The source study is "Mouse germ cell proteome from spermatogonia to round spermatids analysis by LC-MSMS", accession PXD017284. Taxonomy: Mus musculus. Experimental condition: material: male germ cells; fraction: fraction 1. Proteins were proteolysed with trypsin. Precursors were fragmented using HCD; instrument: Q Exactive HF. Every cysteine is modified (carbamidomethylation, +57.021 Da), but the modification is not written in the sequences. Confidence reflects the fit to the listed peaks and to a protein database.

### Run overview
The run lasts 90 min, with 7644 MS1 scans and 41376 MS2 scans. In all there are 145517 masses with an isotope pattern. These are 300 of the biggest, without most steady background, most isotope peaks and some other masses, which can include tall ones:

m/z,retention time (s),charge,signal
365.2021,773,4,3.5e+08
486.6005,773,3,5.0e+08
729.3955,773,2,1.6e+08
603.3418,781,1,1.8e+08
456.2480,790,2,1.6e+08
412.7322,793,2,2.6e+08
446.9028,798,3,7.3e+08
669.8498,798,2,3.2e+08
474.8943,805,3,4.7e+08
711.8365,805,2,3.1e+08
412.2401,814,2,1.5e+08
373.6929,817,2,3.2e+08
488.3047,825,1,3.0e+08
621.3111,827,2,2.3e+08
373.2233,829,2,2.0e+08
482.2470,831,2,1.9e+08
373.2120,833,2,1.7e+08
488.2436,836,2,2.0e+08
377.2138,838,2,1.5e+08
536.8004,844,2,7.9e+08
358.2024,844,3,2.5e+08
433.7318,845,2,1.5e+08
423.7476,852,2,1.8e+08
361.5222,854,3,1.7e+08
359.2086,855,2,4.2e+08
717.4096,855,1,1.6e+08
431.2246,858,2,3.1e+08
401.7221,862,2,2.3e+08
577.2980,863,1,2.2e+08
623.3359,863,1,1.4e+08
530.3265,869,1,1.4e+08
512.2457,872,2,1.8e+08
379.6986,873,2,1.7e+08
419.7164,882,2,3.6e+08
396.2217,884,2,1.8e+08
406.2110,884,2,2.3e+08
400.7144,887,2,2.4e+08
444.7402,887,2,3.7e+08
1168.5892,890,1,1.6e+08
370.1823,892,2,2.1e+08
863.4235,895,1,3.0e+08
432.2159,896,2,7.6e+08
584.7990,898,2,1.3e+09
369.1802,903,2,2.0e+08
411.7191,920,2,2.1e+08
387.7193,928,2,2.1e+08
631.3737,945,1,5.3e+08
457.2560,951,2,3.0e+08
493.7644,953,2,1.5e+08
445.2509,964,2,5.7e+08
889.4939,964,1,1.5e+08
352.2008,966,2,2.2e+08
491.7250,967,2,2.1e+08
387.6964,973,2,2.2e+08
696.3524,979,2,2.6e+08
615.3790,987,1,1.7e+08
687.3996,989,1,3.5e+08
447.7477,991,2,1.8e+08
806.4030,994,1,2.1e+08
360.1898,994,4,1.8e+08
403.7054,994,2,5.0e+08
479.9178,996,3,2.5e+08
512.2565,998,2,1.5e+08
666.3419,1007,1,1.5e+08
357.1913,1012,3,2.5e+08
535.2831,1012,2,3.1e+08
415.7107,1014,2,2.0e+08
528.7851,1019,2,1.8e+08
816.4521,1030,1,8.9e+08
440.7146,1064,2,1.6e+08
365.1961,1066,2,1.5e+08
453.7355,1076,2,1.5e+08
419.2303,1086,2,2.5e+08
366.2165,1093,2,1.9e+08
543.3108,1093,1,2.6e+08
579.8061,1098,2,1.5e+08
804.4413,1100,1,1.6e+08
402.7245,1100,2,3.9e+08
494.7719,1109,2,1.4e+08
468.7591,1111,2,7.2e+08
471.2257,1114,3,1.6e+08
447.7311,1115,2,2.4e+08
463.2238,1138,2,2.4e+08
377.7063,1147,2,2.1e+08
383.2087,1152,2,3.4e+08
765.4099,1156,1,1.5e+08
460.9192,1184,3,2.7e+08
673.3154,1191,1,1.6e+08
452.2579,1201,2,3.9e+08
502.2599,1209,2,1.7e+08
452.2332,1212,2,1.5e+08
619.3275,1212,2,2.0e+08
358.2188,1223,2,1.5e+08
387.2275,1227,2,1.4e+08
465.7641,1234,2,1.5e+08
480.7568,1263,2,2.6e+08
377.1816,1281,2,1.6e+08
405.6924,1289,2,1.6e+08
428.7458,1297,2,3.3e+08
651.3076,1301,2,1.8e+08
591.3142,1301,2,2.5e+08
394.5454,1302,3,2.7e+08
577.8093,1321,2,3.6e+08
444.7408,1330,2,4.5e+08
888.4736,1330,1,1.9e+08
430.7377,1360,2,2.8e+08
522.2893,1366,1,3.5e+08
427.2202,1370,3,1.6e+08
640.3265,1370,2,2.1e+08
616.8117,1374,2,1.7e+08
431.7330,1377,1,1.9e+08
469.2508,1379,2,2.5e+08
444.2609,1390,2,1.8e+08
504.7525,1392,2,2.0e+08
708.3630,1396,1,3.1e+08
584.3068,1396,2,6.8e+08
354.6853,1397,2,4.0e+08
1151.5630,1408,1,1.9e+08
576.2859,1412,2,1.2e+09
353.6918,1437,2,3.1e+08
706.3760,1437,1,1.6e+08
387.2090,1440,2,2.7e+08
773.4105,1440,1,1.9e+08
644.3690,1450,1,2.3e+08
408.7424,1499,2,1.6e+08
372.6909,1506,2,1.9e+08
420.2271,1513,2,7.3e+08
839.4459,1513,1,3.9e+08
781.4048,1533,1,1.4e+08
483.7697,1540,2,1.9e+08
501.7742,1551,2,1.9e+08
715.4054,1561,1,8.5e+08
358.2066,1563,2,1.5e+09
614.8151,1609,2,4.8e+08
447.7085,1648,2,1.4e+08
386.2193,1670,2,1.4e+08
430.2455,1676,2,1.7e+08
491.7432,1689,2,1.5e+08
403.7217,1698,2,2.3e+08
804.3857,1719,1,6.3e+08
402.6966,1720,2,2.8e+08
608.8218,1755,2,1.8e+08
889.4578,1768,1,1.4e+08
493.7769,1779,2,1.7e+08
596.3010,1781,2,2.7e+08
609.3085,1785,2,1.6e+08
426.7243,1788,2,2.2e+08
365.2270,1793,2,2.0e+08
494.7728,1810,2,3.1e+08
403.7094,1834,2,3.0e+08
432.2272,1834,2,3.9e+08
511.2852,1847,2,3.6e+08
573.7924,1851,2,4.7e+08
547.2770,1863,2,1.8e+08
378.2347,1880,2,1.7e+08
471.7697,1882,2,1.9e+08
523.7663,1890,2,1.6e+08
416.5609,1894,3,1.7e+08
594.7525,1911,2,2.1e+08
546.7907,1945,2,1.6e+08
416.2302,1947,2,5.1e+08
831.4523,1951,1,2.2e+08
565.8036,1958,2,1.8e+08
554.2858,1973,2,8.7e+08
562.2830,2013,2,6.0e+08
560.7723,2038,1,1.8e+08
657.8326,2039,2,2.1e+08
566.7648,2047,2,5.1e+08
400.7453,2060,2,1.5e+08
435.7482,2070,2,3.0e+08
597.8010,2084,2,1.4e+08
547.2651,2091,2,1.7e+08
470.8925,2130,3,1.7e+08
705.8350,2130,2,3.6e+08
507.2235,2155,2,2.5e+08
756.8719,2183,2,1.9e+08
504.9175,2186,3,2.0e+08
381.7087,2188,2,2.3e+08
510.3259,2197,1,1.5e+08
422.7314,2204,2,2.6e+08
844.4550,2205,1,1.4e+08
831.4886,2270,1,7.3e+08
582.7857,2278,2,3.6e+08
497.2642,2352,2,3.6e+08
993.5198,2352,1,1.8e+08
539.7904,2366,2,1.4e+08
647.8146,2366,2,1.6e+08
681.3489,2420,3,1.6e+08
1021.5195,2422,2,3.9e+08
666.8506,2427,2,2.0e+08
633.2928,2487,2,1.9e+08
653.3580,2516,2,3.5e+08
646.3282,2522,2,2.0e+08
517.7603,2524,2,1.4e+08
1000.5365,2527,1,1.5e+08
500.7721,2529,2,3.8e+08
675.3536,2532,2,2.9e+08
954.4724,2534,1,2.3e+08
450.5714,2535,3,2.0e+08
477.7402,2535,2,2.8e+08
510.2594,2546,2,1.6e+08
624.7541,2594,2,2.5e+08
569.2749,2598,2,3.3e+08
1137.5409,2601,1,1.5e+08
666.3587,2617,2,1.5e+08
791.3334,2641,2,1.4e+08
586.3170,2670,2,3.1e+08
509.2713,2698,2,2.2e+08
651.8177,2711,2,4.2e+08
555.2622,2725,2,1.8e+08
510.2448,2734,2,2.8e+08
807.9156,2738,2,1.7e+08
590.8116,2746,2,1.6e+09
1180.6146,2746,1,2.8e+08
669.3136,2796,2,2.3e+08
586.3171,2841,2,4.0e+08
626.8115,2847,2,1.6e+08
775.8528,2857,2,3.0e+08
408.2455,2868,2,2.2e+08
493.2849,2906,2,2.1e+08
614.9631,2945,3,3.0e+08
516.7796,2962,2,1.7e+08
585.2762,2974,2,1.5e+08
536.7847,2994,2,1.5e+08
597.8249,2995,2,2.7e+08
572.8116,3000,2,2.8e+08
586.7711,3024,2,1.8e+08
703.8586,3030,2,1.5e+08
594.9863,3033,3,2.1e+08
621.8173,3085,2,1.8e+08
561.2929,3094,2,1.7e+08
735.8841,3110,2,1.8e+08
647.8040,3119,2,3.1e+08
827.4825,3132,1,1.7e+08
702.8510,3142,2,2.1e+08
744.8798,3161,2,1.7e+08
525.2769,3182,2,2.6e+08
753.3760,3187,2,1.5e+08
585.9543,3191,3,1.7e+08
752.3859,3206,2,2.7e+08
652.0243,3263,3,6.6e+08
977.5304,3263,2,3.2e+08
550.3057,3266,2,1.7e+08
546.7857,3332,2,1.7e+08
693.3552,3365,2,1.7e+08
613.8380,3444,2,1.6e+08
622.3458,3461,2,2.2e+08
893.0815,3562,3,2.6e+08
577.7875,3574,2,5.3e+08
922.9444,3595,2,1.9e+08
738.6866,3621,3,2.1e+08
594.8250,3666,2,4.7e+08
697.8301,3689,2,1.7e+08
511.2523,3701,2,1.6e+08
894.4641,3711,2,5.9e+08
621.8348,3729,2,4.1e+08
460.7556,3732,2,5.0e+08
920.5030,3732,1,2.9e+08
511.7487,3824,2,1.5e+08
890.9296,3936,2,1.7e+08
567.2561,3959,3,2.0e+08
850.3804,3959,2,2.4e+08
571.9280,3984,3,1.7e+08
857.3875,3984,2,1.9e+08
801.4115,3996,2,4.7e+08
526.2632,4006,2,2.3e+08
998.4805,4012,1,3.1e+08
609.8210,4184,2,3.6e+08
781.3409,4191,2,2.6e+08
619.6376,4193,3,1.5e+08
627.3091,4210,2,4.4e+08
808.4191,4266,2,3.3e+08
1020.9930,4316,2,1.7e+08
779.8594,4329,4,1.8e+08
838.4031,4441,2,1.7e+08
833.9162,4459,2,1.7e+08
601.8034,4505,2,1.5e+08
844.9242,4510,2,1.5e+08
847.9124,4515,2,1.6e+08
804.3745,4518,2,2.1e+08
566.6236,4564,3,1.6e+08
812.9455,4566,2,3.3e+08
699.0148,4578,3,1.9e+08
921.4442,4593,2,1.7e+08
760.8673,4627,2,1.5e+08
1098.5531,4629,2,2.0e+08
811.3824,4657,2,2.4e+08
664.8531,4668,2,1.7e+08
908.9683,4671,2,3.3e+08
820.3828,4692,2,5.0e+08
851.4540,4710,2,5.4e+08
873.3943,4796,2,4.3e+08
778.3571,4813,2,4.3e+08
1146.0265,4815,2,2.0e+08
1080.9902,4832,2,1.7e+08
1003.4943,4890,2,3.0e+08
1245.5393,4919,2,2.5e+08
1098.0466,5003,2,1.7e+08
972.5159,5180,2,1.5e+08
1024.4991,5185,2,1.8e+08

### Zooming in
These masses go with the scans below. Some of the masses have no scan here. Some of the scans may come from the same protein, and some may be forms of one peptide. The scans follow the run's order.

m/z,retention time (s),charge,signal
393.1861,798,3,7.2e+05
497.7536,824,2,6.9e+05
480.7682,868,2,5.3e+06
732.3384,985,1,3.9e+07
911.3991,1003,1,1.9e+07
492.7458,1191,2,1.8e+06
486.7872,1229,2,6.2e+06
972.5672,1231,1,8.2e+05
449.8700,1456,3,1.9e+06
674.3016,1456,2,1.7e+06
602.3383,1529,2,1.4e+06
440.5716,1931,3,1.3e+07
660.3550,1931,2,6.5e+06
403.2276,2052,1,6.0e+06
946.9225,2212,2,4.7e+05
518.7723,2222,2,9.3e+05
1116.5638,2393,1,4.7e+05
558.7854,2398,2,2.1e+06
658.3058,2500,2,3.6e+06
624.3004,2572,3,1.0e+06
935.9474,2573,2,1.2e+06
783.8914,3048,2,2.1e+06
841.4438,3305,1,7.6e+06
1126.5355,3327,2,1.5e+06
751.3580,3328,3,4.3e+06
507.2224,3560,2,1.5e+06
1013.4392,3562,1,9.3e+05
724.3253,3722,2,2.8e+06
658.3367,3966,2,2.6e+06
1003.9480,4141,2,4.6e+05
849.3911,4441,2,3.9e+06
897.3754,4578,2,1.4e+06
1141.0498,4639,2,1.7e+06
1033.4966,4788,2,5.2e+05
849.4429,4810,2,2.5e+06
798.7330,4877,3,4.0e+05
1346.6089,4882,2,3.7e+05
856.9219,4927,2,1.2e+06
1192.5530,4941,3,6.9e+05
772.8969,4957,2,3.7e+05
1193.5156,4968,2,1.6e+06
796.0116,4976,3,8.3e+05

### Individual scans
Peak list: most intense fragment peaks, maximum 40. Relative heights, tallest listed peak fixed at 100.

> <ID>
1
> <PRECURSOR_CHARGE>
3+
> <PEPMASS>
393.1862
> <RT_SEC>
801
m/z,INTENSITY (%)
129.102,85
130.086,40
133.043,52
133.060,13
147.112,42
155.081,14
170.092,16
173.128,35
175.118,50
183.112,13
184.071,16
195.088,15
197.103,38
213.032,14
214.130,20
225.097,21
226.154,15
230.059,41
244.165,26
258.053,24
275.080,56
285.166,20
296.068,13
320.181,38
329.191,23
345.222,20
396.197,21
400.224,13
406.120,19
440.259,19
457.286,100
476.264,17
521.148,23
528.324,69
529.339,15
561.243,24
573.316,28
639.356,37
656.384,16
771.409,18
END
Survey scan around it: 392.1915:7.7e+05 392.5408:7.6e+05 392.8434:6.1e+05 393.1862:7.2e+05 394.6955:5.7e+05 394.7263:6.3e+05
Labelled peaks:
* 175.118 = y1 +R
* 345.222 = y3 +AV
* 476.264 = y4 +M
* 573.316 = y5 +P
Top hit: NHSHEPMAVR
Est. probability: 90%
From: Kinetochore-associated protein 1 (Kntc1, Q8C3Y4)
Another precursor seems to contribute: CNMDQAGRPK (3+), giving y1 147.112, y2 244.165, b2 275.080, b3 406.120, y4 457.286, b4 521.148, y5 528.324, y6 656.384, y7 771.409

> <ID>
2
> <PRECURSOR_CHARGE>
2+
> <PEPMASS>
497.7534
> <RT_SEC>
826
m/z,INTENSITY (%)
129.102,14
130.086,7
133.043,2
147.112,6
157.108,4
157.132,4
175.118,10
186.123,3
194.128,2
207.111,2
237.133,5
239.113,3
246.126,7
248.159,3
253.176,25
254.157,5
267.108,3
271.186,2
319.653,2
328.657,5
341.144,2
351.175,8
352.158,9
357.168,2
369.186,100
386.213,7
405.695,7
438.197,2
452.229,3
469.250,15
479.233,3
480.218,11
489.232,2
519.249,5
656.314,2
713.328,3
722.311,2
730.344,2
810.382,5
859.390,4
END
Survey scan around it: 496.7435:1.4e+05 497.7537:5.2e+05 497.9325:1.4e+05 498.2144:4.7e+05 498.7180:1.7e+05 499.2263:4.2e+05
Labelled peaks:
* 175.118 = y1 +R
* 519.249 = y5
* 656.314 = y6 +H
* 328.657 = y6^2
* 713.328 = y7 +G
* 357.168 = y7^2
* 810.382 = y8 +P
* 405.695 = y8^2
* 157.108 = y1-H2O
* 319.653 = y6-H2O^2
* 157.132 = a2
Top hit: ALPGHSAADR
Est. probability: 90%
From: SH3 domain-containing protein 19 (Sh3d19, A0A571BEF4)

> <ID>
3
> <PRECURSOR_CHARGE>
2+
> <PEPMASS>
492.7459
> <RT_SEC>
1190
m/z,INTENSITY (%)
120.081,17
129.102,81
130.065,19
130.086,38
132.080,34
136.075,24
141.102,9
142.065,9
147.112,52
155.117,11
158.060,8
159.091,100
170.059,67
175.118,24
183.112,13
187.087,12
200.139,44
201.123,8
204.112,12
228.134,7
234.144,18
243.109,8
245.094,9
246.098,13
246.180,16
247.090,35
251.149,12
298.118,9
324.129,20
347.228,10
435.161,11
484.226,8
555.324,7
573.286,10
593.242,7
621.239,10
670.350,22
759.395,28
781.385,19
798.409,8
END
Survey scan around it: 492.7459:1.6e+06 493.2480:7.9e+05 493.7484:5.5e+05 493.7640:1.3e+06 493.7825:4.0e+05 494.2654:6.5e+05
Labelled peaks:
* 147.112 = y1 +K
* 234.144 = y2 +S
* 347.228 = y3 +L
* 555.324 = y5 +AH
* 670.350 = y6 +D
* 798.409 = y7 +Q
* 129.102 = y1-H2O
* 130.086 = y1-NH3
* 781.385 = y7-NH3
* 298.118 = b2-NH3
* 621.239 = b5-NH3
* 324.129 = int. DAH
* 159.091 = immonium W
Top hit: WQDAHLSK
Est. probability: 99%
From: DNA-directed RNA polymerase I subunit RPA1 (Polr1a, O35134)

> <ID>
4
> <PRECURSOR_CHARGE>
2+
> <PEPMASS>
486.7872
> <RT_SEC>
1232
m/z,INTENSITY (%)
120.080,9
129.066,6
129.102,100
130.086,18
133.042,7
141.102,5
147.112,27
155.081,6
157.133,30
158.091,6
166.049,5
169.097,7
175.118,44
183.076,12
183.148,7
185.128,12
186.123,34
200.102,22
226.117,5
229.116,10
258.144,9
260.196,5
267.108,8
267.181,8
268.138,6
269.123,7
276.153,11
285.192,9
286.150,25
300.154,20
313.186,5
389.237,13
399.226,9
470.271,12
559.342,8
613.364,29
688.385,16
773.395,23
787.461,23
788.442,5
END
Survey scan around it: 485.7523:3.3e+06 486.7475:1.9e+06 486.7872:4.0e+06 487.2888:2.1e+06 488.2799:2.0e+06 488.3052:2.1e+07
Labelled peaks:
* 147.112 = y1 +K
* 276.153 = y2 +E
* 389.237 = y3 +L
* 559.342 = y5 +AV
* 688.385 = y6 +E
* 186.123 = b2 +GK
* 285.192 = b3 +V
* 129.102 = y1-H2O
* 130.086 = y1-NH3
* 258.144 = y2-H2O
* 169.097 = b2-NH3
* 267.181 = b3-H2O
* 300.154 = int. VEA
Top hit: GKVEAVLEK
Est. probability: 99%
From: Bifunctional polynucleotide phosphatase/kinase (Pnkp, Q9JLV6)

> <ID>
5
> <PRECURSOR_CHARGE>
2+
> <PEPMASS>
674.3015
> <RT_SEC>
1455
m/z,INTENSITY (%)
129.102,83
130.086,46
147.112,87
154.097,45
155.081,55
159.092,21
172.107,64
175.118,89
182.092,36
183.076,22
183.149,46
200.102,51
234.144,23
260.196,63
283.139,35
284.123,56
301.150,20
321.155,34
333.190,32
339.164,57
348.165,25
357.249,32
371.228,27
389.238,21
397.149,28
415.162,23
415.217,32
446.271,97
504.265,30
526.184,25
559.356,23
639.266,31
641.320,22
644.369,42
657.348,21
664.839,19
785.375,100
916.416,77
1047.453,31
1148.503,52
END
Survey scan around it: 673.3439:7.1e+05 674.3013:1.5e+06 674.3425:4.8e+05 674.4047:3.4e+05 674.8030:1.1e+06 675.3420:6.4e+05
Labelled peaks:
* 147.112 = y1 +K
* 260.196 = y2 +L
* 389.238 = y3 +E
* 504.265 = y4 +D
* 641.320 = y5 +H
* 785.375 = y7 +GS
* 916.416 = y8 +M
* 1047.453 = y9 +M
* 1148.503 = y10 +T
* 200.102 = b2 +QA
* 301.150 = b3 +T
* 129.102 = y1-H2O
* 130.086 = y1-NH3
* 371.228 = y3-H2O
* 182.092 = b2-H2O
* 183.076 = b2-NH3
* 283.139 = b3-H2O
* 284.123 = b3-NH3
* 415.162 = b4-NH3
* 172.107 = a2
Top hit: QATMMGSHDELK
Est. probability: 99%
From: DNA-directed RNA polymerase I subunit RPA1 (Polr1a, O35134)

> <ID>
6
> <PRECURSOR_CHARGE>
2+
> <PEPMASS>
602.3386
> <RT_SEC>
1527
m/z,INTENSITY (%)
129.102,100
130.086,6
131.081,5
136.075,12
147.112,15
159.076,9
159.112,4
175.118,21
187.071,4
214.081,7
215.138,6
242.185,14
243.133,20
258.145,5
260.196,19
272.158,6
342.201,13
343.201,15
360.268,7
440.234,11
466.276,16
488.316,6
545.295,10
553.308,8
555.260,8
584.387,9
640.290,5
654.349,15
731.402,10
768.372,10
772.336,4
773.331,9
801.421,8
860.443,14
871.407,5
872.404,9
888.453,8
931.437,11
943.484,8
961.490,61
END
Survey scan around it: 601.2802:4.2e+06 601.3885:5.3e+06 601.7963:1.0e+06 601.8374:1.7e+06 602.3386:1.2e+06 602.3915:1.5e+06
Labelled peaks:
* 175.118 = y1 +R
* 488.316 = y4 +SLI
* 731.402 = y6 +EN
* 860.443 = y7 +E
* 961.490 = y8 +T
* 545.295 = y9^2 +K
* 242.185 = b2 +LK
* 943.484 = y8-H2O
Top hit: LKTEENSLIR picked at isotope +1
Est. probability: 99%
From: Kinetochore protein Nuf2 (Nuf2, Q99P69)

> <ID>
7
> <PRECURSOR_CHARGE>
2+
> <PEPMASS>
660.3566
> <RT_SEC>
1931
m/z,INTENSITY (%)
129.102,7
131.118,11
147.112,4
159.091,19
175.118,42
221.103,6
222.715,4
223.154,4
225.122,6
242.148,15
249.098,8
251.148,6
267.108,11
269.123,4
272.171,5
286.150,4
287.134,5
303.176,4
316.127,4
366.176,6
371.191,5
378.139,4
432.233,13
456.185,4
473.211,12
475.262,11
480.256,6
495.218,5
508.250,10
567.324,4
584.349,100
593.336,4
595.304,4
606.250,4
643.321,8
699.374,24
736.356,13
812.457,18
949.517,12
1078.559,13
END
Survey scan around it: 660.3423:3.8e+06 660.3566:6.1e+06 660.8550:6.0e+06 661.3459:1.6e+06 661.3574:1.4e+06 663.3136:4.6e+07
Labelled peaks:
* 175.118 = y1 +R
* 303.176 = y2 +Q
* 584.349 = y5 +PAL
* 699.374 = y6 +D
* 812.457 = y7 +L
* 949.517 = y8 +H
* 475.262 = y8^2
* 1078.559 = y9 +E
* 242.148 = b2 +LQ
* 371.191 = b3 +E
* 508.250 = b4 +H
* 736.356 = b6 +LD
* 286.150 = y2-NH3
* 567.324 = y5-NH3
* 595.304 = y10-NH3^2
* 225.122 = b2-NH3
* 480.256 = a4
* 223.154 = int. HL-CO
* 249.098 = int. EH-H2O
* 251.148 = int. HL
* 267.108 = int. EH
* 366.176 = int. HLD
* 495.218 = int. EHLD
Top hit: LQEHLDPALQR
Est. probability: 90%
From: Bifunctional polynucleotide phosphatase/kinase (Pnkp, Q9JLV6)

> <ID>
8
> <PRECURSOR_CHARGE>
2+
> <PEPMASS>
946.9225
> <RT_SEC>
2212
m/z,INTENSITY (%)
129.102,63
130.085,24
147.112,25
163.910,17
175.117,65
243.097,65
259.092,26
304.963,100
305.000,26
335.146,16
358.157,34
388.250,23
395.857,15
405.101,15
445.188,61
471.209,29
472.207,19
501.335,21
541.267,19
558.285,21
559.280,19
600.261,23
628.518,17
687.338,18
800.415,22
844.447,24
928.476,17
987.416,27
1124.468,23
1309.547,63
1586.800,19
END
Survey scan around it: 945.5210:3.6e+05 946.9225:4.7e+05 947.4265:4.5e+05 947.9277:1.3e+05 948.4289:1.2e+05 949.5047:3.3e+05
Labelled peaks:
* 175.117 = y1 +R
* 335.146 = y2 +C
* 472.207 = y3 +H
* 600.261 = y4 +Q
* 987.416 = y7 +CQV
* 1124.468 = y8 +H
* 1309.547 = y10 +GQ
* 243.097 = b2 +[+42.0106]-AE
* 471.209 = b4 +LD
* 358.157 = int. ELD
Top hit: [+42.0106]-AELDIGQHCQVQHCR
Est. probability: 99%
From: AN1-type zinc finger protein 1 (Zfand1, Q8BFR6)

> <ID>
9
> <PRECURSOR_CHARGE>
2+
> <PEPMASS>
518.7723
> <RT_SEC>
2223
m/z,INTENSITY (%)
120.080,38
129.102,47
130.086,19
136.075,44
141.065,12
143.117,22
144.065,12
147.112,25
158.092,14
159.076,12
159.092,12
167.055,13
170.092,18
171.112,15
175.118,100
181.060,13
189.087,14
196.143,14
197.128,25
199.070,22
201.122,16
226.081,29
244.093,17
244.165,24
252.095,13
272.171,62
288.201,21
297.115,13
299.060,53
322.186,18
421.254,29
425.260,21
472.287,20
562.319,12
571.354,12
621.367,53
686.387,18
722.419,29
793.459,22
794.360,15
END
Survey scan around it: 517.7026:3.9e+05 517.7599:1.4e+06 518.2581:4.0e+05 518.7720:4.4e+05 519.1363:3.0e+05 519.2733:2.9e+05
Labelled peaks:
* 175.118 = y1 +R
* 322.186 = y2 +F
* 421.254 = y3 +V
* 621.367 = y5 +TV
* 722.419 = y6 +T
* 793.459 = y7 +A
* 244.093 = b2 +EN
* 158.092 = y1-NH3
* 226.081 = b2-H2O
* 297.115 = b3-H2O
* 120.080 = immonium F
Top hit: ENATTVVFR
Est. probability: 99%
From: Kinetochore-associated protein 1 (Kntc1, Q8C3Y4)

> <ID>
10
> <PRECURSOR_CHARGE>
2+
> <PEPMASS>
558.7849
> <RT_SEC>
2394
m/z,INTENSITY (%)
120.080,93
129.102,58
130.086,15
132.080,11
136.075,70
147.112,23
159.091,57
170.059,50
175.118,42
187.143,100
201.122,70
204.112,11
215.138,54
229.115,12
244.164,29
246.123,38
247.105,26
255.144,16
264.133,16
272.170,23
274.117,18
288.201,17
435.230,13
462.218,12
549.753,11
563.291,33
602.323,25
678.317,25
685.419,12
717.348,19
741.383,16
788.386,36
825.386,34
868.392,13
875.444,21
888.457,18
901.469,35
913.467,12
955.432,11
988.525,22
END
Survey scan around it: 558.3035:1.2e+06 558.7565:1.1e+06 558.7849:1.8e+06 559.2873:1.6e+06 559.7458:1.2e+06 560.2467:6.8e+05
Labelled peaks:
* 147.112 = y1 +K
* 462.218 = y4 +DEA
* 129.102 = y1-H2O
* 130.086 = y1-NH3
* 201.122 = y2-NH3
* 913.467 = y8-NH3
* 159.091 = immonium W
Top hit: WQQLVDEAK
Est. probability: 90%
From: Kinetochore-associated protein 1 (Kntc1, Q8C3Y4)

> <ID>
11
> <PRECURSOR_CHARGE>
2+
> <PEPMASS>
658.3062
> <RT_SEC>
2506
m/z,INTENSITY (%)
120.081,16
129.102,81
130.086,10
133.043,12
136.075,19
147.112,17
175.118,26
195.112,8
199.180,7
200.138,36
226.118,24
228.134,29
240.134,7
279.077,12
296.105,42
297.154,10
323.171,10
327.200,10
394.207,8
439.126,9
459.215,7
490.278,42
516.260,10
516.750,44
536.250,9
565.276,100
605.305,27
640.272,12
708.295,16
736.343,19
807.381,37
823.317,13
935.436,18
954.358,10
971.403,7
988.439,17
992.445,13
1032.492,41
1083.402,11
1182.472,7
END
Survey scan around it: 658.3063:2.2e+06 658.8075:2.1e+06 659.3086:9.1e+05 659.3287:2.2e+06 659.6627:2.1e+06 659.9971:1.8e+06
Labelled peaks:
* 175.118 = y1 +R
* 490.278 = y4 +ALM
* 605.305 = y5 +N[+0.9840]
* 736.343 = y6 +M
* 807.381 = y7 +A
* 935.436 = y8 +Q
* 1032.492 = y9 +P
* 516.750 = y9^2
* 565.276 = y10^2 +P
* 992.445 = b10-H2O
* 195.112 = int. PP
* 226.118 = int. PQ
* 297.154 = int. PQA
* 323.171 = int. PPQ
* 394.207 = int. PPQA
* 640.272 = int. PPQAMN[+0.9840]
Top hit: ADPPQAMN[+0.9840]ALMR
Est. probability: 99%
From: Interleukin enhancer-binding factor 3 (Ilf3, Q9Z1X4)

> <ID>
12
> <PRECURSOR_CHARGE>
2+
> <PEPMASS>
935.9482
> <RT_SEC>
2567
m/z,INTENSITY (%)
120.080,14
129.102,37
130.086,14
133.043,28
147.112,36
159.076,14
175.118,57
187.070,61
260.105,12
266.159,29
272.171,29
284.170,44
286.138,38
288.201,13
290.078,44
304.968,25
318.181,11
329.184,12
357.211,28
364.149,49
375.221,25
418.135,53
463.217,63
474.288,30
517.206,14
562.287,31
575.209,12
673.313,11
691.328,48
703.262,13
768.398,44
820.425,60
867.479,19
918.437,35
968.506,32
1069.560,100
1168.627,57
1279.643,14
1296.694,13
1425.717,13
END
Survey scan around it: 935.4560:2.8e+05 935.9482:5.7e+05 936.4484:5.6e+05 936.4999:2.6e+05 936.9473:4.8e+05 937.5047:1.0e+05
Labelled peaks:
* 147.112 = y1 +K
* 284.170 = y2 +H
* 768.398 = y6
* 968.506 = y8 +TV
* 1069.560 = y9 +T
* 1168.627 = y10 +V
* 1296.694 = y11 +Q
* 1425.717 = y12 +E
* 187.070 = b2 +DA
* 286.138 = b3 +V
* 575.209 = b5 +CE
* 703.262 = b6 +Q
* 129.102 = y1-H2O
* 130.086 = y1-NH3
* 266.159 = y2-H2O
* 1279.643 = y11-NH3
* 159.076 = a2
* 260.105 = int. VC
* 290.078 = int. CE
* 418.135 = int. CEQ
* 517.206 = int. VCEQ
* 133.043 = immonium C(cam)
Top hit: DAVCEQVTTVNQEIHK
Est. probability: 99%
From: Kinetochore protein Nuf2 (Nuf2, Q99P69)

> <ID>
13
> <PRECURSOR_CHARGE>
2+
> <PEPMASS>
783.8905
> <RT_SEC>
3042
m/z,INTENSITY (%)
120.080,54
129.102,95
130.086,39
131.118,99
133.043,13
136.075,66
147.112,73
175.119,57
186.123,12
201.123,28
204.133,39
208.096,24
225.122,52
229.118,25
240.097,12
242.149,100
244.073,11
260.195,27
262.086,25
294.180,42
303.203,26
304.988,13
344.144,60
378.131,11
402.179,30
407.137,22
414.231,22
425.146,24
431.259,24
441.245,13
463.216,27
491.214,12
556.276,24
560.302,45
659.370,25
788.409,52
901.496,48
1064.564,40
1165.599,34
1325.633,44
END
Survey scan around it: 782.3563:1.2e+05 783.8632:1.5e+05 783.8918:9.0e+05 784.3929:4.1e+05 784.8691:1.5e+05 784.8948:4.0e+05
Labelled peaks:
* 147.112 = y1 +K
* 204.133 = y2 +G
* 303.203 = y3 +V
* 431.259 = y4 +Q
* 560.302 = y5 +E
* 659.370 = y6 +V
* 788.409 = y7 +E
* 901.496 = y8 +I
* 1064.564 = y9 +Y
* 1165.599 = y10 +T
* 1325.633 = y11 +C
* 242.149 = b2 +LQ
* 402.179 = b3 +C
* 129.102 = y1-H2O
* 130.086 = y1-NH3
* 186.123 = y2-H2O
* 414.231 = y4-NH3
* 225.122 = b2-NH3
* 201.123 = int. EV-CO
* 229.118 = int. EV
* 244.073 = int. CT-H2O
* 262.086 = int. CT
* 407.137 = int. CTY-H2O
* 425.146 = int. CTY
* 133.043 = immonium C(cam)
* 136.075 = immonium Y
Top hit: LQCTYIEVEQVGK
Est. probability: 99%
From: Secernin-2 (Scrn2, Q8VCA8)

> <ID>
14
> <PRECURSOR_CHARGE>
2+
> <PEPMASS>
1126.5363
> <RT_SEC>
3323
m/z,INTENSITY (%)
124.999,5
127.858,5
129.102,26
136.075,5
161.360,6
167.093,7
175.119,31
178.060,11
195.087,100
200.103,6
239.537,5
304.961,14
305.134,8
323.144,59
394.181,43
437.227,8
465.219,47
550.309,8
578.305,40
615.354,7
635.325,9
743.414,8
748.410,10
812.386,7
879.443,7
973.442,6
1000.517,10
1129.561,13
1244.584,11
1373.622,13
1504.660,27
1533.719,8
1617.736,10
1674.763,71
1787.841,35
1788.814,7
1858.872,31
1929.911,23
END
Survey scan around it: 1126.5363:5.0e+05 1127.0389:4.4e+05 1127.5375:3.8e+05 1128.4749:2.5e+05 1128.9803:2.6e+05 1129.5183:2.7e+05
Labelled peaks:
* 175.119 = y1 +R
* 615.354 = y5
* 743.414 = y6 +Q
* 1000.517 = y8 +QE
* 1129.561 = y9 +E
* 1244.584 = y10 +D
* 1373.622 = y11 +E
* 1504.660 = y12 +M
* 1617.736 = y13 +L
* 1674.763 = y14 +G
* 1787.841 = y15 +L
* 1858.872 = y16 +A
* 1929.911 = y17 +A
* 195.087 = b2 +GH
* 323.144 = b3 +Q
* 394.181 = b4 +A
* 465.219 = b5 +A
* 578.305 = b6 +L
* 635.325 = b7 +G
* 748.410 = b8 +L
* 879.443 = b9 +M
* 305.134 = b3-H2O
* 167.093 = a2
* 550.309 = a6
* 200.103 = int. QA
Top hit: GHQAALGLMEDEQEQAQQLR
Est. probability: 99%
From: Secernin-2 (Scrn2, Q8VCA8)

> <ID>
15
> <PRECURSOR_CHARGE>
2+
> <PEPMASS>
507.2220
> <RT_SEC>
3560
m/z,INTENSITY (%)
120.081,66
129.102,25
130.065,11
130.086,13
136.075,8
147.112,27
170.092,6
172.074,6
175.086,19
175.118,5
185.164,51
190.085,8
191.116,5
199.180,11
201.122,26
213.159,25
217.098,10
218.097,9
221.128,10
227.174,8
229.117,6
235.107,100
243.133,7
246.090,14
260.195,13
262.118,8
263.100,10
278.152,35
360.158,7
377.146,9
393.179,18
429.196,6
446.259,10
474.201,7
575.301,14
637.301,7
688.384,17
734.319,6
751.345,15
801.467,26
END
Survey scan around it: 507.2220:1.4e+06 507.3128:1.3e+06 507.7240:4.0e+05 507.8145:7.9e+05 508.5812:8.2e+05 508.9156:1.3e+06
Labelled peaks:
* 147.112 = y1 +K
* 278.152 = y2 +M
* 393.179 = y3 +D
* 637.301 = y5 +MI
* 751.345 = y6 +N
* 263.100 = b2 +DF
* 377.146 = b3 +N
* 129.102 = y1-H2O
* 130.086 = y1-NH3
* 734.319 = y6-NH3
* 235.107 = a2
* 201.122 = int. ID-CO
* 218.097 = int. NM-CO
* 229.117 = int. ID
* 246.090 = int. NM
* 262.118 = int. FN
* 360.158 = int. MID
* 474.201 = int. NMID
* 120.081 = immonium F
Top hit: DFNMIDMK
Est. probability: 99%
From: DNA-directed RNA polymerase I subunit RPA1 (Polr1a, O35134)
Another precursor seems to contribute: LVILEGELK (2+), giving b2 213.159, y2 260.195, y4 446.259, y5 575.301, y6 688.384, y7 801.467

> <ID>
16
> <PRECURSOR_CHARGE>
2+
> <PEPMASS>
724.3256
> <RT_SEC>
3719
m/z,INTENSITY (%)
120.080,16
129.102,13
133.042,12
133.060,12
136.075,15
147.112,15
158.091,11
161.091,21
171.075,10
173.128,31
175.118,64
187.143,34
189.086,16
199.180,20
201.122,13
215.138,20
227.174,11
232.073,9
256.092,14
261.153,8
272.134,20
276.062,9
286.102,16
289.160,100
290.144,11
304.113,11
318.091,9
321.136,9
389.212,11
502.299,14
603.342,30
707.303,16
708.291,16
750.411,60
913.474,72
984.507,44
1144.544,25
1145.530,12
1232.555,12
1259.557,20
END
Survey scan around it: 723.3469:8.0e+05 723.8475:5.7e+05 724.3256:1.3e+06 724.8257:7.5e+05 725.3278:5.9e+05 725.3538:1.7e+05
Labelled peaks:
* 175.118 = y1 +R
* 290.144 = y2 +D
* 389.212 = y3 +V
* 502.299 = y4 +L
* 603.342 = y5 +T
* 750.411 = y6 +F
* 913.474 = y7 +Y
* 984.507 = y8 +A
* 1144.544 = y9 +C
* 1259.557 = y10 +D
* 189.086 = b2 +TS
* 304.113 = b3 +D
* 158.091 = y1-NH3
* 272.134 = y2-H2O
* 171.075 = b2-H2O
* 286.102 = b3-H2O
* 161.091 = a2
* 187.143 = int. TL-CO
* 215.138 = int. TL
* 232.073 = int. CA
* 276.062 = int. DC
* 120.080 = immonium F
* 133.042 = immonium C(cam)
* 136.075 = immonium Y
Top hit: TSDCAYFTLVDR
Est. probability: 99%
From: Sphingomyelin phosphodiesterase 4 (Smpd4, Q6ZPR5)

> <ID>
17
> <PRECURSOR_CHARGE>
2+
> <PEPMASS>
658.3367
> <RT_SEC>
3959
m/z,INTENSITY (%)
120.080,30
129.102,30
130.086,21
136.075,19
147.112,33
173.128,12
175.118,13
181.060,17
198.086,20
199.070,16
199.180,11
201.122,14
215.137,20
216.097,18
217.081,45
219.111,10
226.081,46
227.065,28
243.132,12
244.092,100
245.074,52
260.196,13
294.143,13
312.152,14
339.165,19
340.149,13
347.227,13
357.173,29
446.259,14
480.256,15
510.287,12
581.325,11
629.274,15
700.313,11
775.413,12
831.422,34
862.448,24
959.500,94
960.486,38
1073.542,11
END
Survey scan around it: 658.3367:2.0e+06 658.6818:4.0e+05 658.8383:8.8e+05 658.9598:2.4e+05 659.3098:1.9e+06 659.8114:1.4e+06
Labelled peaks:
* 147.112 = y1 +K
* 260.196 = y2 +L
* 446.259 = y4 +DA
* 775.413 = y7 +SLE
* 862.448 = y8 +S
* 959.500 = y9 +P
* 480.256 = y9^2
* 244.092 = b2 +QD
* 357.173 = b3 +I
* 129.102 = y1-H2O
* 130.086 = y1-NH3
* 226.081 = b2-H2O
* 227.065 = b2-NH3
* 339.165 = b3-H2O
* 340.149 = b3-NH3
* 216.097 = a2
* 173.128 = int. SL-CO
* 201.122 = int. SL
* 215.137 = int. LE-CO
* 217.081 = int. ED-CO
* 243.132 = int. LE
* 245.074 = int. ED
* 629.274 = int. PSSLED
Top hit: QDIPSSLEDALK
Est. probability: 99%
From: Kinetochore-associated protein 1 (Kntc1, Q8C3Y4)

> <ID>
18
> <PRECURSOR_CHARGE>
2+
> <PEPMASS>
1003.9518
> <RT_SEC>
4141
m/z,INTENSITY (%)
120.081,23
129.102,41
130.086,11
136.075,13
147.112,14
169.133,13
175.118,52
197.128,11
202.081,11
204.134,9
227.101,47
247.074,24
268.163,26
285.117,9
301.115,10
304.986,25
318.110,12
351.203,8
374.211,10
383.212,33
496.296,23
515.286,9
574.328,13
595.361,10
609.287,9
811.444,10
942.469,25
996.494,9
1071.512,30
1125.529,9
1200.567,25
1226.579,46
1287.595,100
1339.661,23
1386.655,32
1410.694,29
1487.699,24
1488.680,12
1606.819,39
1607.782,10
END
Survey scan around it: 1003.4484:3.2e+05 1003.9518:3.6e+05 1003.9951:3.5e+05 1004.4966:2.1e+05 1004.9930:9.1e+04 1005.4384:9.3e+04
Labelled peaks:
* 175.118 = y1 +R
* 383.212 = y3 +HA
* 496.296 = y4 +I
* 595.361 = y5 +V
* 811.444 = y7 +SE
* 942.469 = y8 +M
* 1071.512 = y9 +E
* 1200.567 = y10 +E
* 1287.595 = y11 +S
* 1386.655 = y12 +V
* 1487.699 = y13 +T
* 247.074 = b2 +MD
* 318.110 = b3 +A
* 202.081 = int. NS
* 301.115 = int. DAN
Top hit: MDANSTVSEEMSEVIHAR picked at isotope +1
Est. probability: 99%
From: Origin recognition complex subunit 3 (Orc3, Q9JK30)

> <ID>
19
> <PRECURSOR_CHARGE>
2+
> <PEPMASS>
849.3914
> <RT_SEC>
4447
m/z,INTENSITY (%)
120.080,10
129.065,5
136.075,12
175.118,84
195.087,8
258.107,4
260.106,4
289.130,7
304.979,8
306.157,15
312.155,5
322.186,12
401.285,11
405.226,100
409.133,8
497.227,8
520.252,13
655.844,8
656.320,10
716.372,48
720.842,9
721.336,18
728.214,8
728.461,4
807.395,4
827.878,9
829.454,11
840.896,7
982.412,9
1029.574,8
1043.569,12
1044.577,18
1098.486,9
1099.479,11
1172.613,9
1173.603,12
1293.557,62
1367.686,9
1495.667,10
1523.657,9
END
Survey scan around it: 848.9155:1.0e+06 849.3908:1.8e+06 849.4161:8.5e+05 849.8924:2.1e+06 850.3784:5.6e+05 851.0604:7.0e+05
Labelled peaks:
* 175.118 = y1 +R
* 306.157 = y2 +M
* 405.226 = y3 +V
* 1293.557 = b12
* 1523.657 = b14 +VM
* 289.130 = y2-NH3
* 1495.667 = a14
Top hit: DM[+15.9949]SQISVSQATEVMR
Est. probability: 30%
Other contenders: another sequence or form (70%)
From: Nuclear factor of activated T-cells, cytoplasmic 3 (Nfatc3, P97305), if the peptide is right

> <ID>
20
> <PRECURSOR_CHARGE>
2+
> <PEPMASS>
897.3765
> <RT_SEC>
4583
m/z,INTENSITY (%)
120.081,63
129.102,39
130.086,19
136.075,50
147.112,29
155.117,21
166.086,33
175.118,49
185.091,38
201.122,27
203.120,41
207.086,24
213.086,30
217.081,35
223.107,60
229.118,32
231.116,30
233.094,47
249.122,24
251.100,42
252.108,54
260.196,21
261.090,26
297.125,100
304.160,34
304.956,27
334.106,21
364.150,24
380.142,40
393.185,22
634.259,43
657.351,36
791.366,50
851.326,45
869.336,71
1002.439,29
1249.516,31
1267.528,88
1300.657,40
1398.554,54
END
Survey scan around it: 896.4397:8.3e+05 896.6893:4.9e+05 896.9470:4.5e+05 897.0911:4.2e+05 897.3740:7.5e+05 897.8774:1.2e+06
Labelled peaks:
* 166.086 = y1 +F
* 297.125 = y2 +M
* 261.090 = b2 +EM
* 869.336 = b8
* 1267.528 = b12
* 634.259 = b12^2
* 1398.554 = b13 +M
* 851.326 = b8-H2O
* 1249.516 = b12-H2O
* 233.094 = a2
* 334.106 = int. SDM
* 393.185 = int. PSHA
* 120.081 = immonium F
Top hit: EMTDPSHAPVSDMVMF
Est. probability: 90%
From: Bifunctional polynucleotide phosphatase/kinase (Pnkp, Q9JLV6)

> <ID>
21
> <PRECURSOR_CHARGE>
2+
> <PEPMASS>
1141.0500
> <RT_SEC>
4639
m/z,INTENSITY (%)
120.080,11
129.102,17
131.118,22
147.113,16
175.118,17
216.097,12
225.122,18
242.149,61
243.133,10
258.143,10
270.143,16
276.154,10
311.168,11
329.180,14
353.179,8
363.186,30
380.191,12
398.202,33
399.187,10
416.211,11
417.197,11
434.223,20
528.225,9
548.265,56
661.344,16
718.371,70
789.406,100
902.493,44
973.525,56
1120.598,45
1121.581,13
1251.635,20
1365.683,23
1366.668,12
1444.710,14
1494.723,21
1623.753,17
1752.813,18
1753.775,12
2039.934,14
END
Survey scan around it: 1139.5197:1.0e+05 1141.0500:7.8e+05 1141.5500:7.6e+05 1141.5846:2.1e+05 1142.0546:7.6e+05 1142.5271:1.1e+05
Labelled peaks:
* 147.113 = y1 +K
* 276.154 = y2 +E
* 363.186 = y3 +S
* 434.223 = y4 +A
* 548.265 = y5 +N
* 661.344 = y6 +I
* 718.371 = y7 +G
* 789.406 = y8 +A
* 902.493 = y9 +I
* 973.525 = y10 +A
* 1120.598 = y11 +F
* 1251.635 = y12 +M
* 1365.683 = y13 +N
* 1494.723 = y14 +E
* 1623.753 = y15 +E
* 1752.813 = y16 +E
* 2039.934 = y19 +SSL
* 242.149 = b2 +IQ
* 329.180 = b3 +S
* 416.211 = b4 +S
* 129.102 = y1-H2O
* 258.143 = y2-H2O
* 417.197 = y4-NH3
* 225.122 = b2-NH3
* 311.168 = b3-H2O
* 398.202 = b4-H2O
* 399.187 = b4-NH3
* 216.097 = int. QS
* 243.133 = int. LE
* 120.080 = immonium F
Top hit: IQSSLEEENMFAIAGINASEK
Est. probability: 99%
From: Nuclear pore complex protein Nup107 (Nup107, Q8BH74)

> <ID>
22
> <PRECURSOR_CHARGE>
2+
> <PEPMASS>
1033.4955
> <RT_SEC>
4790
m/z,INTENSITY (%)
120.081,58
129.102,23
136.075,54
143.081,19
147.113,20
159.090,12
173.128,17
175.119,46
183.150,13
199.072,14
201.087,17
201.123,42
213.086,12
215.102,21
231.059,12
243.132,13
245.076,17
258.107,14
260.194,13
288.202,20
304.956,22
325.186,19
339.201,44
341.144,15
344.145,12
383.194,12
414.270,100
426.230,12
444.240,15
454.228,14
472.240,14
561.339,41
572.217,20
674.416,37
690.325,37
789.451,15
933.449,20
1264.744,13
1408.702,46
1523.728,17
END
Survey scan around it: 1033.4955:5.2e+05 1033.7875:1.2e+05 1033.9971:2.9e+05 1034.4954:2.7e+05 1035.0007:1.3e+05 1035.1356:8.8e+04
Labelled peaks:
* 147.113 = y1 +K
* 260.194 = y2 +L
* 414.270 = y4 +PG
* 561.339 = y5 +F
* 789.451 = y7 +N[+0.9840]L
* 1408.702 = y12
* 1523.728 = y13 +D
* 143.081 = b2 +AA
* 472.240 = b5 +ESL
* 129.102 = y1-H2O
* 341.144 = b4-H2O
* 454.228 = b5-H2O
* 173.128 = int. SL-CO
* 201.087 = int. AE
* 201.123 = int. SL
* 213.086 = int. DP
* 245.076 = int. EN[+0.9840]
* 120.081 = immonium F
* 136.075 = immonium Y
Top hit: AAESLADPTEYEN[+0.9840]LFPGLK
Est. probability: 99%
From: Coatomer subunit beta' (Copb2, O55029)

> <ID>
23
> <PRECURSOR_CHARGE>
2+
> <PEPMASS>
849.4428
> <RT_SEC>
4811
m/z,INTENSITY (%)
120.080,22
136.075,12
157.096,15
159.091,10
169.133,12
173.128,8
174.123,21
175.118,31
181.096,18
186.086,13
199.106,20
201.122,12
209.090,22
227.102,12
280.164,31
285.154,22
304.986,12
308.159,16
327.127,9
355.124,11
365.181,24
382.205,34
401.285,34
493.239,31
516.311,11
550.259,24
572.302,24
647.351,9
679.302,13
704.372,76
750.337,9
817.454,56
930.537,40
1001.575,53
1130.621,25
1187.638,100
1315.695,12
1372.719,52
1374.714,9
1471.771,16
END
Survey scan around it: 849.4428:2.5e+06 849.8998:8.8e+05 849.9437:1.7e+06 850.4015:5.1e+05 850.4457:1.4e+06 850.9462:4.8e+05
Labelled peaks:
* 175.118 = y1 +R
* 401.285 = y3 +LL
* 516.311 = y4 +D
* 647.351 = y5 +M
* 704.372 = y6 +G
* 817.454 = y7 +L
* 930.537 = y8 +L
* 1001.575 = y9 +A
* 1130.621 = y10 +E
* 1187.638 = y11 +G
* 1315.695 = y12 +Q
* 1372.719 = y13 +G
* 227.102 = b2 +EP
* 209.090 = b2-H2O
* 308.159 = b3-H2O
* 365.181 = b4-H2O
* 493.239 = b5-H2O
* 550.259 = b6-H2O
* 679.302 = b7-H2O
* 750.337 = b8-H2O
* 199.106 = a2
* 157.096 = int. VG
* 186.086 = int. GQ
* 285.154 = int. VGQ
* 382.205 = int. PVGQ
Top hit: EPVGQGEALLGMDLLR
Est. probability: 99%
From: Secernin-2 (Scrn2, Q8VCA8)

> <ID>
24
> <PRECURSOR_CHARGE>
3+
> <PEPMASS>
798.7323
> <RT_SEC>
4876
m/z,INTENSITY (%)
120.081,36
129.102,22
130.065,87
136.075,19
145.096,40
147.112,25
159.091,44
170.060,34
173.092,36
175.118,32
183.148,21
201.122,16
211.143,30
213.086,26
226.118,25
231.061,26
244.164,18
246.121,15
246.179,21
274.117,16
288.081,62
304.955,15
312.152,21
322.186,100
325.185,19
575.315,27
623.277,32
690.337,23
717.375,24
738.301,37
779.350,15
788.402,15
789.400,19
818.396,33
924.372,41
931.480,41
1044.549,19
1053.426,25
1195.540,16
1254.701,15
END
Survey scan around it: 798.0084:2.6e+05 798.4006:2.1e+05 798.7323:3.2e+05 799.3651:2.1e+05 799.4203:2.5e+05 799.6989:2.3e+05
Labelled peaks:
* 175.118 = y1 +R
* 575.315 = y5
* 690.337 = y6 +D
* 818.396 = y7 +Q
* 931.480 = y8 +L
* 1254.701 = y11 +PLI
* 274.117 = b2 +SW
* 246.121 = a2
* 159.091 = immonium W
Top hit: SWSPPAEESPAPLILQDAESLR picked at isotope +1
Est. probability: 90%
From: Fanconi anemia group G protein homolog (Fancg, Q9EQR6)

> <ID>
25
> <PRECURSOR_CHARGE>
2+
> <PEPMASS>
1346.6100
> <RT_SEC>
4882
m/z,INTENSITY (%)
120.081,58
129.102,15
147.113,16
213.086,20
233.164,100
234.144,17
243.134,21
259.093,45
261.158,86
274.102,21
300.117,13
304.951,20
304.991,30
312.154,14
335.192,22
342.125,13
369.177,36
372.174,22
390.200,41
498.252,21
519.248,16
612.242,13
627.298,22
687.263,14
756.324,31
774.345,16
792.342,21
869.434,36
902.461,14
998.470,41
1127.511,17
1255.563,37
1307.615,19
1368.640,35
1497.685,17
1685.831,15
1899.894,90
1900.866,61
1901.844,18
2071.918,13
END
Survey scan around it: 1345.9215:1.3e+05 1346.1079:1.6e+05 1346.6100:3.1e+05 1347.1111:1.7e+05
Labelled peaks:
* 147.113 = y1 +K
* 234.144 = y2 +S
* 335.192 = y3 +T
* 498.252 = y4 +Y
* 627.298 = y5 +E
* 869.434 = y7 +LE
* 998.470 = y8 +E
* 1127.511 = y9 +E
* 1255.563 = y10 +Q
* 1368.640 = y11 +I
* 1497.685 = y12 +E
* 1899.894 = y16
* 2071.918 = y18 +GD
* 261.158 = b2 +FL
* 390.200 = b3 +E
* 519.248 = b4 +E
* 792.342 = b7 +TGD
* 129.102 = y1-H2O
* 774.345 = b7-H2O
* 233.164 = a2
* 213.086 = int. DP
* 243.134 = int. LE
* 259.093 = int. EE
* 274.102 = int. TGD
* 300.117 = int. DPS
* 372.174 = int. LEE
* 120.081 = immonium F
Top hit: FLEETGDPSAFEIQEELEEYTSK picked at isotope +1
Est. probability: 99%
From: DNA-directed RNA polymerase I subunit RPA1 (Polr1a, O35134)

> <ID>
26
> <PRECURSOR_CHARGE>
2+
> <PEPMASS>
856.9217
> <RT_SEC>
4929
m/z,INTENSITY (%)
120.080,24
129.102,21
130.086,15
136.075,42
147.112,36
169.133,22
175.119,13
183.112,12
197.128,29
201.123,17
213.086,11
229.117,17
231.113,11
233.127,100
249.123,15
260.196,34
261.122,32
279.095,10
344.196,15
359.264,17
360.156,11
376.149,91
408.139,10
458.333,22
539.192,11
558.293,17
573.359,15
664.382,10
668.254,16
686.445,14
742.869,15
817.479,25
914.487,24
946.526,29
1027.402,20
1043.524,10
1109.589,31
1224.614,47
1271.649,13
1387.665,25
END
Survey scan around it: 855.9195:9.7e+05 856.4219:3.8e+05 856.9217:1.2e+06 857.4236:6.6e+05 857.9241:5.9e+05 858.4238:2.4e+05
Labelled peaks:
* 147.112 = y1 +K
* 260.196 = y2 +L
* 359.264 = y3 +V
* 458.333 = y4 +V
* 573.359 = y5 +D
* 686.445 = y6 +I
* 817.479 = y7 +M
* 946.526 = y8 +E
* 1109.589 = y9 +Y
* 1224.614 = y10 +D
* 1387.665 = y11 +Y
* 742.869 = y12^2 +P
* 229.117 = b2 +LD
* 1027.402 = b8
* 129.102 = y1-H2O
* 130.086 = y1-NH3
* 201.123 = a2
* 213.086 = int. DP
* 233.127 = int. PY-CO
* 261.122 = int. PY
* 279.095 = int. YD
* 360.156 = int. MID
* 376.149 = int. DPY
* 408.139 = int. DYE
* 668.254 = int. PYDYE
* 136.075 = immonium Y
Top hit: LDPYDYEMIDVVLK
Est. probability: 99%
From: Kinetochore-associated protein 1 (Kntc1, Q8C3Y4)

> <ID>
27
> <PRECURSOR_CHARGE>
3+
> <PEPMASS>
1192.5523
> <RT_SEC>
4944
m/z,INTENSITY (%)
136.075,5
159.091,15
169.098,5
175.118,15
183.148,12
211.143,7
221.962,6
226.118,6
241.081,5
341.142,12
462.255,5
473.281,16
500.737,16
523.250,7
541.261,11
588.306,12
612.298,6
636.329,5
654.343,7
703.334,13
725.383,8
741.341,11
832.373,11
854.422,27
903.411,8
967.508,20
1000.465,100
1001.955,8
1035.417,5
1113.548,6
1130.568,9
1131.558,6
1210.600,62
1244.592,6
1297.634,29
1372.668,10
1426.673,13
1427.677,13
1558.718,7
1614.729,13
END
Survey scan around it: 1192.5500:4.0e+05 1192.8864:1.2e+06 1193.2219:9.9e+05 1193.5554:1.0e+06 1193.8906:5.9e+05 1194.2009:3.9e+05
Labelled peaks:
* 175.118 = y1 +R
* 473.281 = y4 +NAI
* 588.306 = y5 +D
* 703.334 = y6 +D
* 832.373 = y7 +E
* 903.411 = y8 +A
* 1000.465 = y9 +P
* 500.737 = y9^2
* 1113.548 = y10 +L
* 1210.600 = y11 +P
* 1297.634 = y12 +S
* 1426.673 = y13 +E
* 211.143 = b2 +IP
* 541.261 = b5 +QDS
* 654.343 = b6 +I
* 725.383 = b7 +A
* 854.422 = b8 +E
* 967.508 = b9 +I
* 1130.568 = b10 +Y
* 1372.668 = b12 +NQ
* 523.250 = b5-H2O
* 636.329 = b6-H2O
* 183.148 = a2
* 169.098 = int. PA
* 226.118 = int. PQ
* 341.142 = int. PQD
* 612.298 = int. PQDSIA
* 136.075 = immonium Y
* 159.091 = immonium W
* 1427.677 = y13+i
Top hit: IPQDSIAEIYNQWEEQGM[+15.9949]ESPLPAEDDNAIR picked at isotope +1
Est. probability: 80%
Other contenders: IPQDSIAEIYNQW[+15.9949]EEQGMESPLPAEDDNAIR picked at isotope +1 (5%); another sequence or form (15%)
The peaks do not settle the modification site.
From: Nuclear pore complex protein Nup107 (Nup107, Q8BH74)

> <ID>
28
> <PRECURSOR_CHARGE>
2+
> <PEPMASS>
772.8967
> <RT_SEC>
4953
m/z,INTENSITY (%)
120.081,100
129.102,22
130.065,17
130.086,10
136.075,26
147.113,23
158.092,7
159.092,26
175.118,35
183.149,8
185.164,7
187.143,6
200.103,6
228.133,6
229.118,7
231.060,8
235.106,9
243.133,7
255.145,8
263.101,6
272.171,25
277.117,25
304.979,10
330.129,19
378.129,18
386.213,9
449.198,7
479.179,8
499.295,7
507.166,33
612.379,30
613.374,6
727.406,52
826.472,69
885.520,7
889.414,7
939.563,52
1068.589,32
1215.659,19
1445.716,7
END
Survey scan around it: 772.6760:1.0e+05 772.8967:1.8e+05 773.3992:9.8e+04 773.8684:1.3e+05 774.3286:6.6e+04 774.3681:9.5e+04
Labelled peaks:
* 175.118 = y1 +R
* 272.171 = y2 +P
* 386.213 = y3 +N
* 499.295 = y4 +L
* 612.379 = y5 +I
* 727.406 = y6 +D
* 826.472 = y7 +V
* 939.563 = y8 +I
* 1068.589 = y9 +E
* 1215.659 = y10 +F
* 1445.716 = y12 +N[+0.9840]D
* 330.129 = b3 +VN[+0.9840]D
* 158.092 = y1-NH3
* 255.145 = y2-NH3
* 228.133 = int. LN
* 229.118 = int. DI
* 231.060 = int. N[+0.9840]D
* 235.106 = int. DF-CO
* 243.133 = int. EI
* 263.101 = int. DF
* 277.117 = int. FE
* 378.129 = int. N[+0.9840]DF
* 507.166 = int. N[+0.9840]DFE
* 120.081 = immonium F
Top hit: VN[+0.9840]DFEIVDILNPR
Est. probability: 98%
From: Kinetochore protein Nuf2 (Nuf2, Q99P69)

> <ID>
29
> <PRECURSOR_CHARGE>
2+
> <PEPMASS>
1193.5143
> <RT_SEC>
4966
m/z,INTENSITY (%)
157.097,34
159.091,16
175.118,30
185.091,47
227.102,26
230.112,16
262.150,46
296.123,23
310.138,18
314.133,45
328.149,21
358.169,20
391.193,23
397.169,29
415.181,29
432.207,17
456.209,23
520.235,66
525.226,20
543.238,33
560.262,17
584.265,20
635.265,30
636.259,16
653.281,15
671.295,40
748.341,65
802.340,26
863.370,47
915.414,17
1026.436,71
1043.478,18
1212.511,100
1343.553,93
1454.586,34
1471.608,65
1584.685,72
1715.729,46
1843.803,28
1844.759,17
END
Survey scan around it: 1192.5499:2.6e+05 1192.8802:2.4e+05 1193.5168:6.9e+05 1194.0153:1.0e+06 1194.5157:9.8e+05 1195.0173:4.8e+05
Labelled peaks:
* 175.118 = y1 +R
* 262.150 = y2 +S
* 391.193 = y3 +E
* 520.235 = y4 +E
* 635.265 = y5 +D
* 748.341 = y6 +L
* 863.370 = y7 +D
* 1026.436 = y8 +Y
* 1212.511 = y9 +W
* 1343.553 = y10 +M
* 1471.608 = y11 +Q
* 1584.685 = y12 +L
* 1715.729 = y13 +M
* 1843.803 = y14 +Q
* 185.091 = b2 +SP
* 314.133 = b3 +E
* 415.181 = b4 +T
* 543.238 = b5 +Q
* 671.295 = b6 +Q
* 802.340 = b7 +M
* 915.414 = b8 +L
* 1043.478 = b9 +Q
* 1454.586 = y11-NH3
* 296.123 = b3-H2O
* 397.169 = b4-H2O
* 525.226 = b5-H2O
* 653.281 = b6-H2O
* 157.097 = a2
* 227.102 = int. PE
* 230.112 = int. TQ
* 310.138 = int. PET-H2O
* 328.149 = int. PET
* 358.169 = int. TQQ
* 456.209 = int. PETQ
* 584.265 = int. PETQQ
* 159.091 = immonium W
Top hit: SPETQQMLQMWYDLDEESR
Est. probability: 99%
From: DNA-directed RNA polymerase I subunit RPA1 (Polr1a, O35134)

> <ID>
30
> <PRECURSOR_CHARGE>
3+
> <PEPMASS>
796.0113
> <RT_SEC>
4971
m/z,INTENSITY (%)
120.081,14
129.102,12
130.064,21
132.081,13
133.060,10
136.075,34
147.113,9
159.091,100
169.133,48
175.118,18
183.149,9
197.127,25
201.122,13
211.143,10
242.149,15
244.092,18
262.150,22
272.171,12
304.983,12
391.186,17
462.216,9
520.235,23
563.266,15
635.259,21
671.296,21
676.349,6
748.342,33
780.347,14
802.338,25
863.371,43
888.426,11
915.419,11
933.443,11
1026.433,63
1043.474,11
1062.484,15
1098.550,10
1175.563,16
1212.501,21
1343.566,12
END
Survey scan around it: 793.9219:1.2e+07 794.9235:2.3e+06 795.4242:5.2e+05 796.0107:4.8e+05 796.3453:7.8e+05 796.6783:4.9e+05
The same neutral mass as scan 29, at another charge and at about the same time. Recurring here: scan 29's y2, y4, y5, y6, y7, y8, y9 and y10.
Labelled peaks:
* 175.118 = y1 +R
* 262.150 = y2 +S
* 520.235 = y4 +EE
* 635.259 = y5 +D
* 748.342 = y6 +L
* 863.371 = y7 +D
* 1026.433 = y8 +Y
* 1212.501 = y9 +W
* 1343.566 = y10 +M
* 671.296 = b6
* 802.338 = b7 +M
* 915.419 = b8 +L
* 1043.474 = b9 +Q
* 242.149 = int. LQ
* 136.075 = immonium Y
* 159.091 = immonium W
Top hit: SPETQQMLQMWYDLDEESR
Est. probability: 99%
From: DNA-directed RNA polymerase I subunit RPA1 (Polr1a, O35134)

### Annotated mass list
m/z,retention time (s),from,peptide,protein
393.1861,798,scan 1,NHSHEPMAVR,Kntc1
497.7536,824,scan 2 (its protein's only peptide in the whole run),ALPGHSAADR,Sh3d19 (rests on one peptide)
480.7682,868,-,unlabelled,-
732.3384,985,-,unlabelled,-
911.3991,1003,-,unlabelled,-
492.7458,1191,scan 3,WQDAHLSK,Polr1a
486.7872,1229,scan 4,GKVEAVLEK,Pnkp
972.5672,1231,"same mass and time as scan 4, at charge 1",GKVEAVLEK,Pnkp
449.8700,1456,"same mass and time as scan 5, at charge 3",QATMMGSHDELK,Polr1a
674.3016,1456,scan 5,QATMMGSHDELK,Polr1a
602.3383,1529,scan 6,LKTEENSLIR picked at isotope +1,Nuf2
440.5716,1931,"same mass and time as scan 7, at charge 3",LQEHLDPALQR,Pnkp
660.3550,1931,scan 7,LQEHLDPALQR,Pnkp
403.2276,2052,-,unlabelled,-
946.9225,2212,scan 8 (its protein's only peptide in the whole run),[+42.0106]-AELDIGQHCQVQHCR,Zfand1 (rests on one peptide)
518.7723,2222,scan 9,ENATTVVFR,Kntc1
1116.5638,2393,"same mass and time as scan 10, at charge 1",WQQLVDEAK,Kntc1
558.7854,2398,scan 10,WQQLVDEAK,Kntc1
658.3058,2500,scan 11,ADPPQAMN[+0.9840]ALMR,Ilf3
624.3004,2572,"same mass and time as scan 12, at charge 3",DAVCEQVTTVNQEIHK,Nuf2
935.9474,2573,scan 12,DAVCEQVTTVNQEIHK,Nuf2
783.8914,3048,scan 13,LQCTYIEVEQVGK,Scrn2
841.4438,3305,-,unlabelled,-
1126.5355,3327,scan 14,GHQAALGLMEDEQEQAQQLR,Scrn2
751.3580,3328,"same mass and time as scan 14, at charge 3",GHQAALGLMEDEQEQAQQLR,Scrn2
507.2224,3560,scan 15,DFNMIDMK,Polr1a
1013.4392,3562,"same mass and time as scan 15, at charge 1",DFNMIDMK,Polr1a
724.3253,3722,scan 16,TSDCAYFTLVDR,Smpd4
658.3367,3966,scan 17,QDIPSSLEDALK,Kntc1
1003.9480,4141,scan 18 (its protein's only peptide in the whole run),MDANSTVSEEMSEVIHAR picked at isotope +1,Orc3 (rests on one peptide)
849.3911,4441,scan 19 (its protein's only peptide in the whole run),DM[+15.9949]SQISVSQATEVMR (only a guess),"Nfatc3, if the peptide is right (rests on one peptide)"
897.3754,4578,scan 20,EMTDPSHAPVSDMVMF,Pnkp
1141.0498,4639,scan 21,IQSSLEEENMFAIAGINASEK,Nup107
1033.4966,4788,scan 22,AAESLADPTEYEN[+0.9840]LFPGLK,Copb2
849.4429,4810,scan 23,EPVGQGEALLGMDLLR,Scrn2
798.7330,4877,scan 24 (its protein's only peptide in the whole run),SWSPPAEESPAPLILQDAESLR picked at isotope +1,Fancg (rests on one peptide)
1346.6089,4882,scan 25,FLEETGDPSAFEIQEELEEYTSK picked at isotope +1,Polr1a
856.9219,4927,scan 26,LDPYDYEMIDVVLK,Kntc1
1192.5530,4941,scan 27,IPQDSIAEIYNQWEEQGM[+15.9949]ESPLPAEDDNAIR picked at isotope +1 (site uncertain),Nup107
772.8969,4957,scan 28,VN[+0.9840]DFEIVDILNPR,Nuf2
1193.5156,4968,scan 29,SPETQQMLQMWYDLDEESR,Polr1a
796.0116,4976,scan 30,SPETQQMLQMWYDLDEESR,Polr1a

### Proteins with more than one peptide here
- Scans 1, 9, 10, 17 and 26: 5 peptides of Kinetochore-associated protein 1 (Kntc1, Q8C3Y4). These scans cover residues 452-460, 714-722, 871-882, 1521-1534 and 1952-1961 of its 2207 residues.
- Scans 3, 5, 15, 25, 29 and 30: 5 peptides of DNA-directed RNA polymerase I subunit RPA1 (Polr1a, O35134). These scans cover residues 145-167, 853-860, 864-871, 1121-1139 and 1680-1691 of its 1717 residues.
- Scans 4, 7 and 20: 3 peptides of Bifunctional polynucleotide phosphatase/kinase (Pnkp, Q9JLV6). These scans cover residues 233-241, 464-479 and 504-514 of its 522 residues.
- Scans 6, 12 and 28: 3 peptides of Kinetochore protein Nuf2 (Nuf2, Q99P69). These scans cover residues 101-113, 334-343 and 385-400 of its 463 residues.
- Scans 13, 14 and 23: 3 peptides of Secernin-2 (Scrn2, Q8VCA8). These scans cover residues 57-69, 104-119 and 361-380 of its 425 residues.
- Scans 21 and 27: 2 peptides of Nuclear pore complex protein Nup107 (Nup107, Q8BH74). These scans cover residues 231-251 and 716-746 of its 926 residues.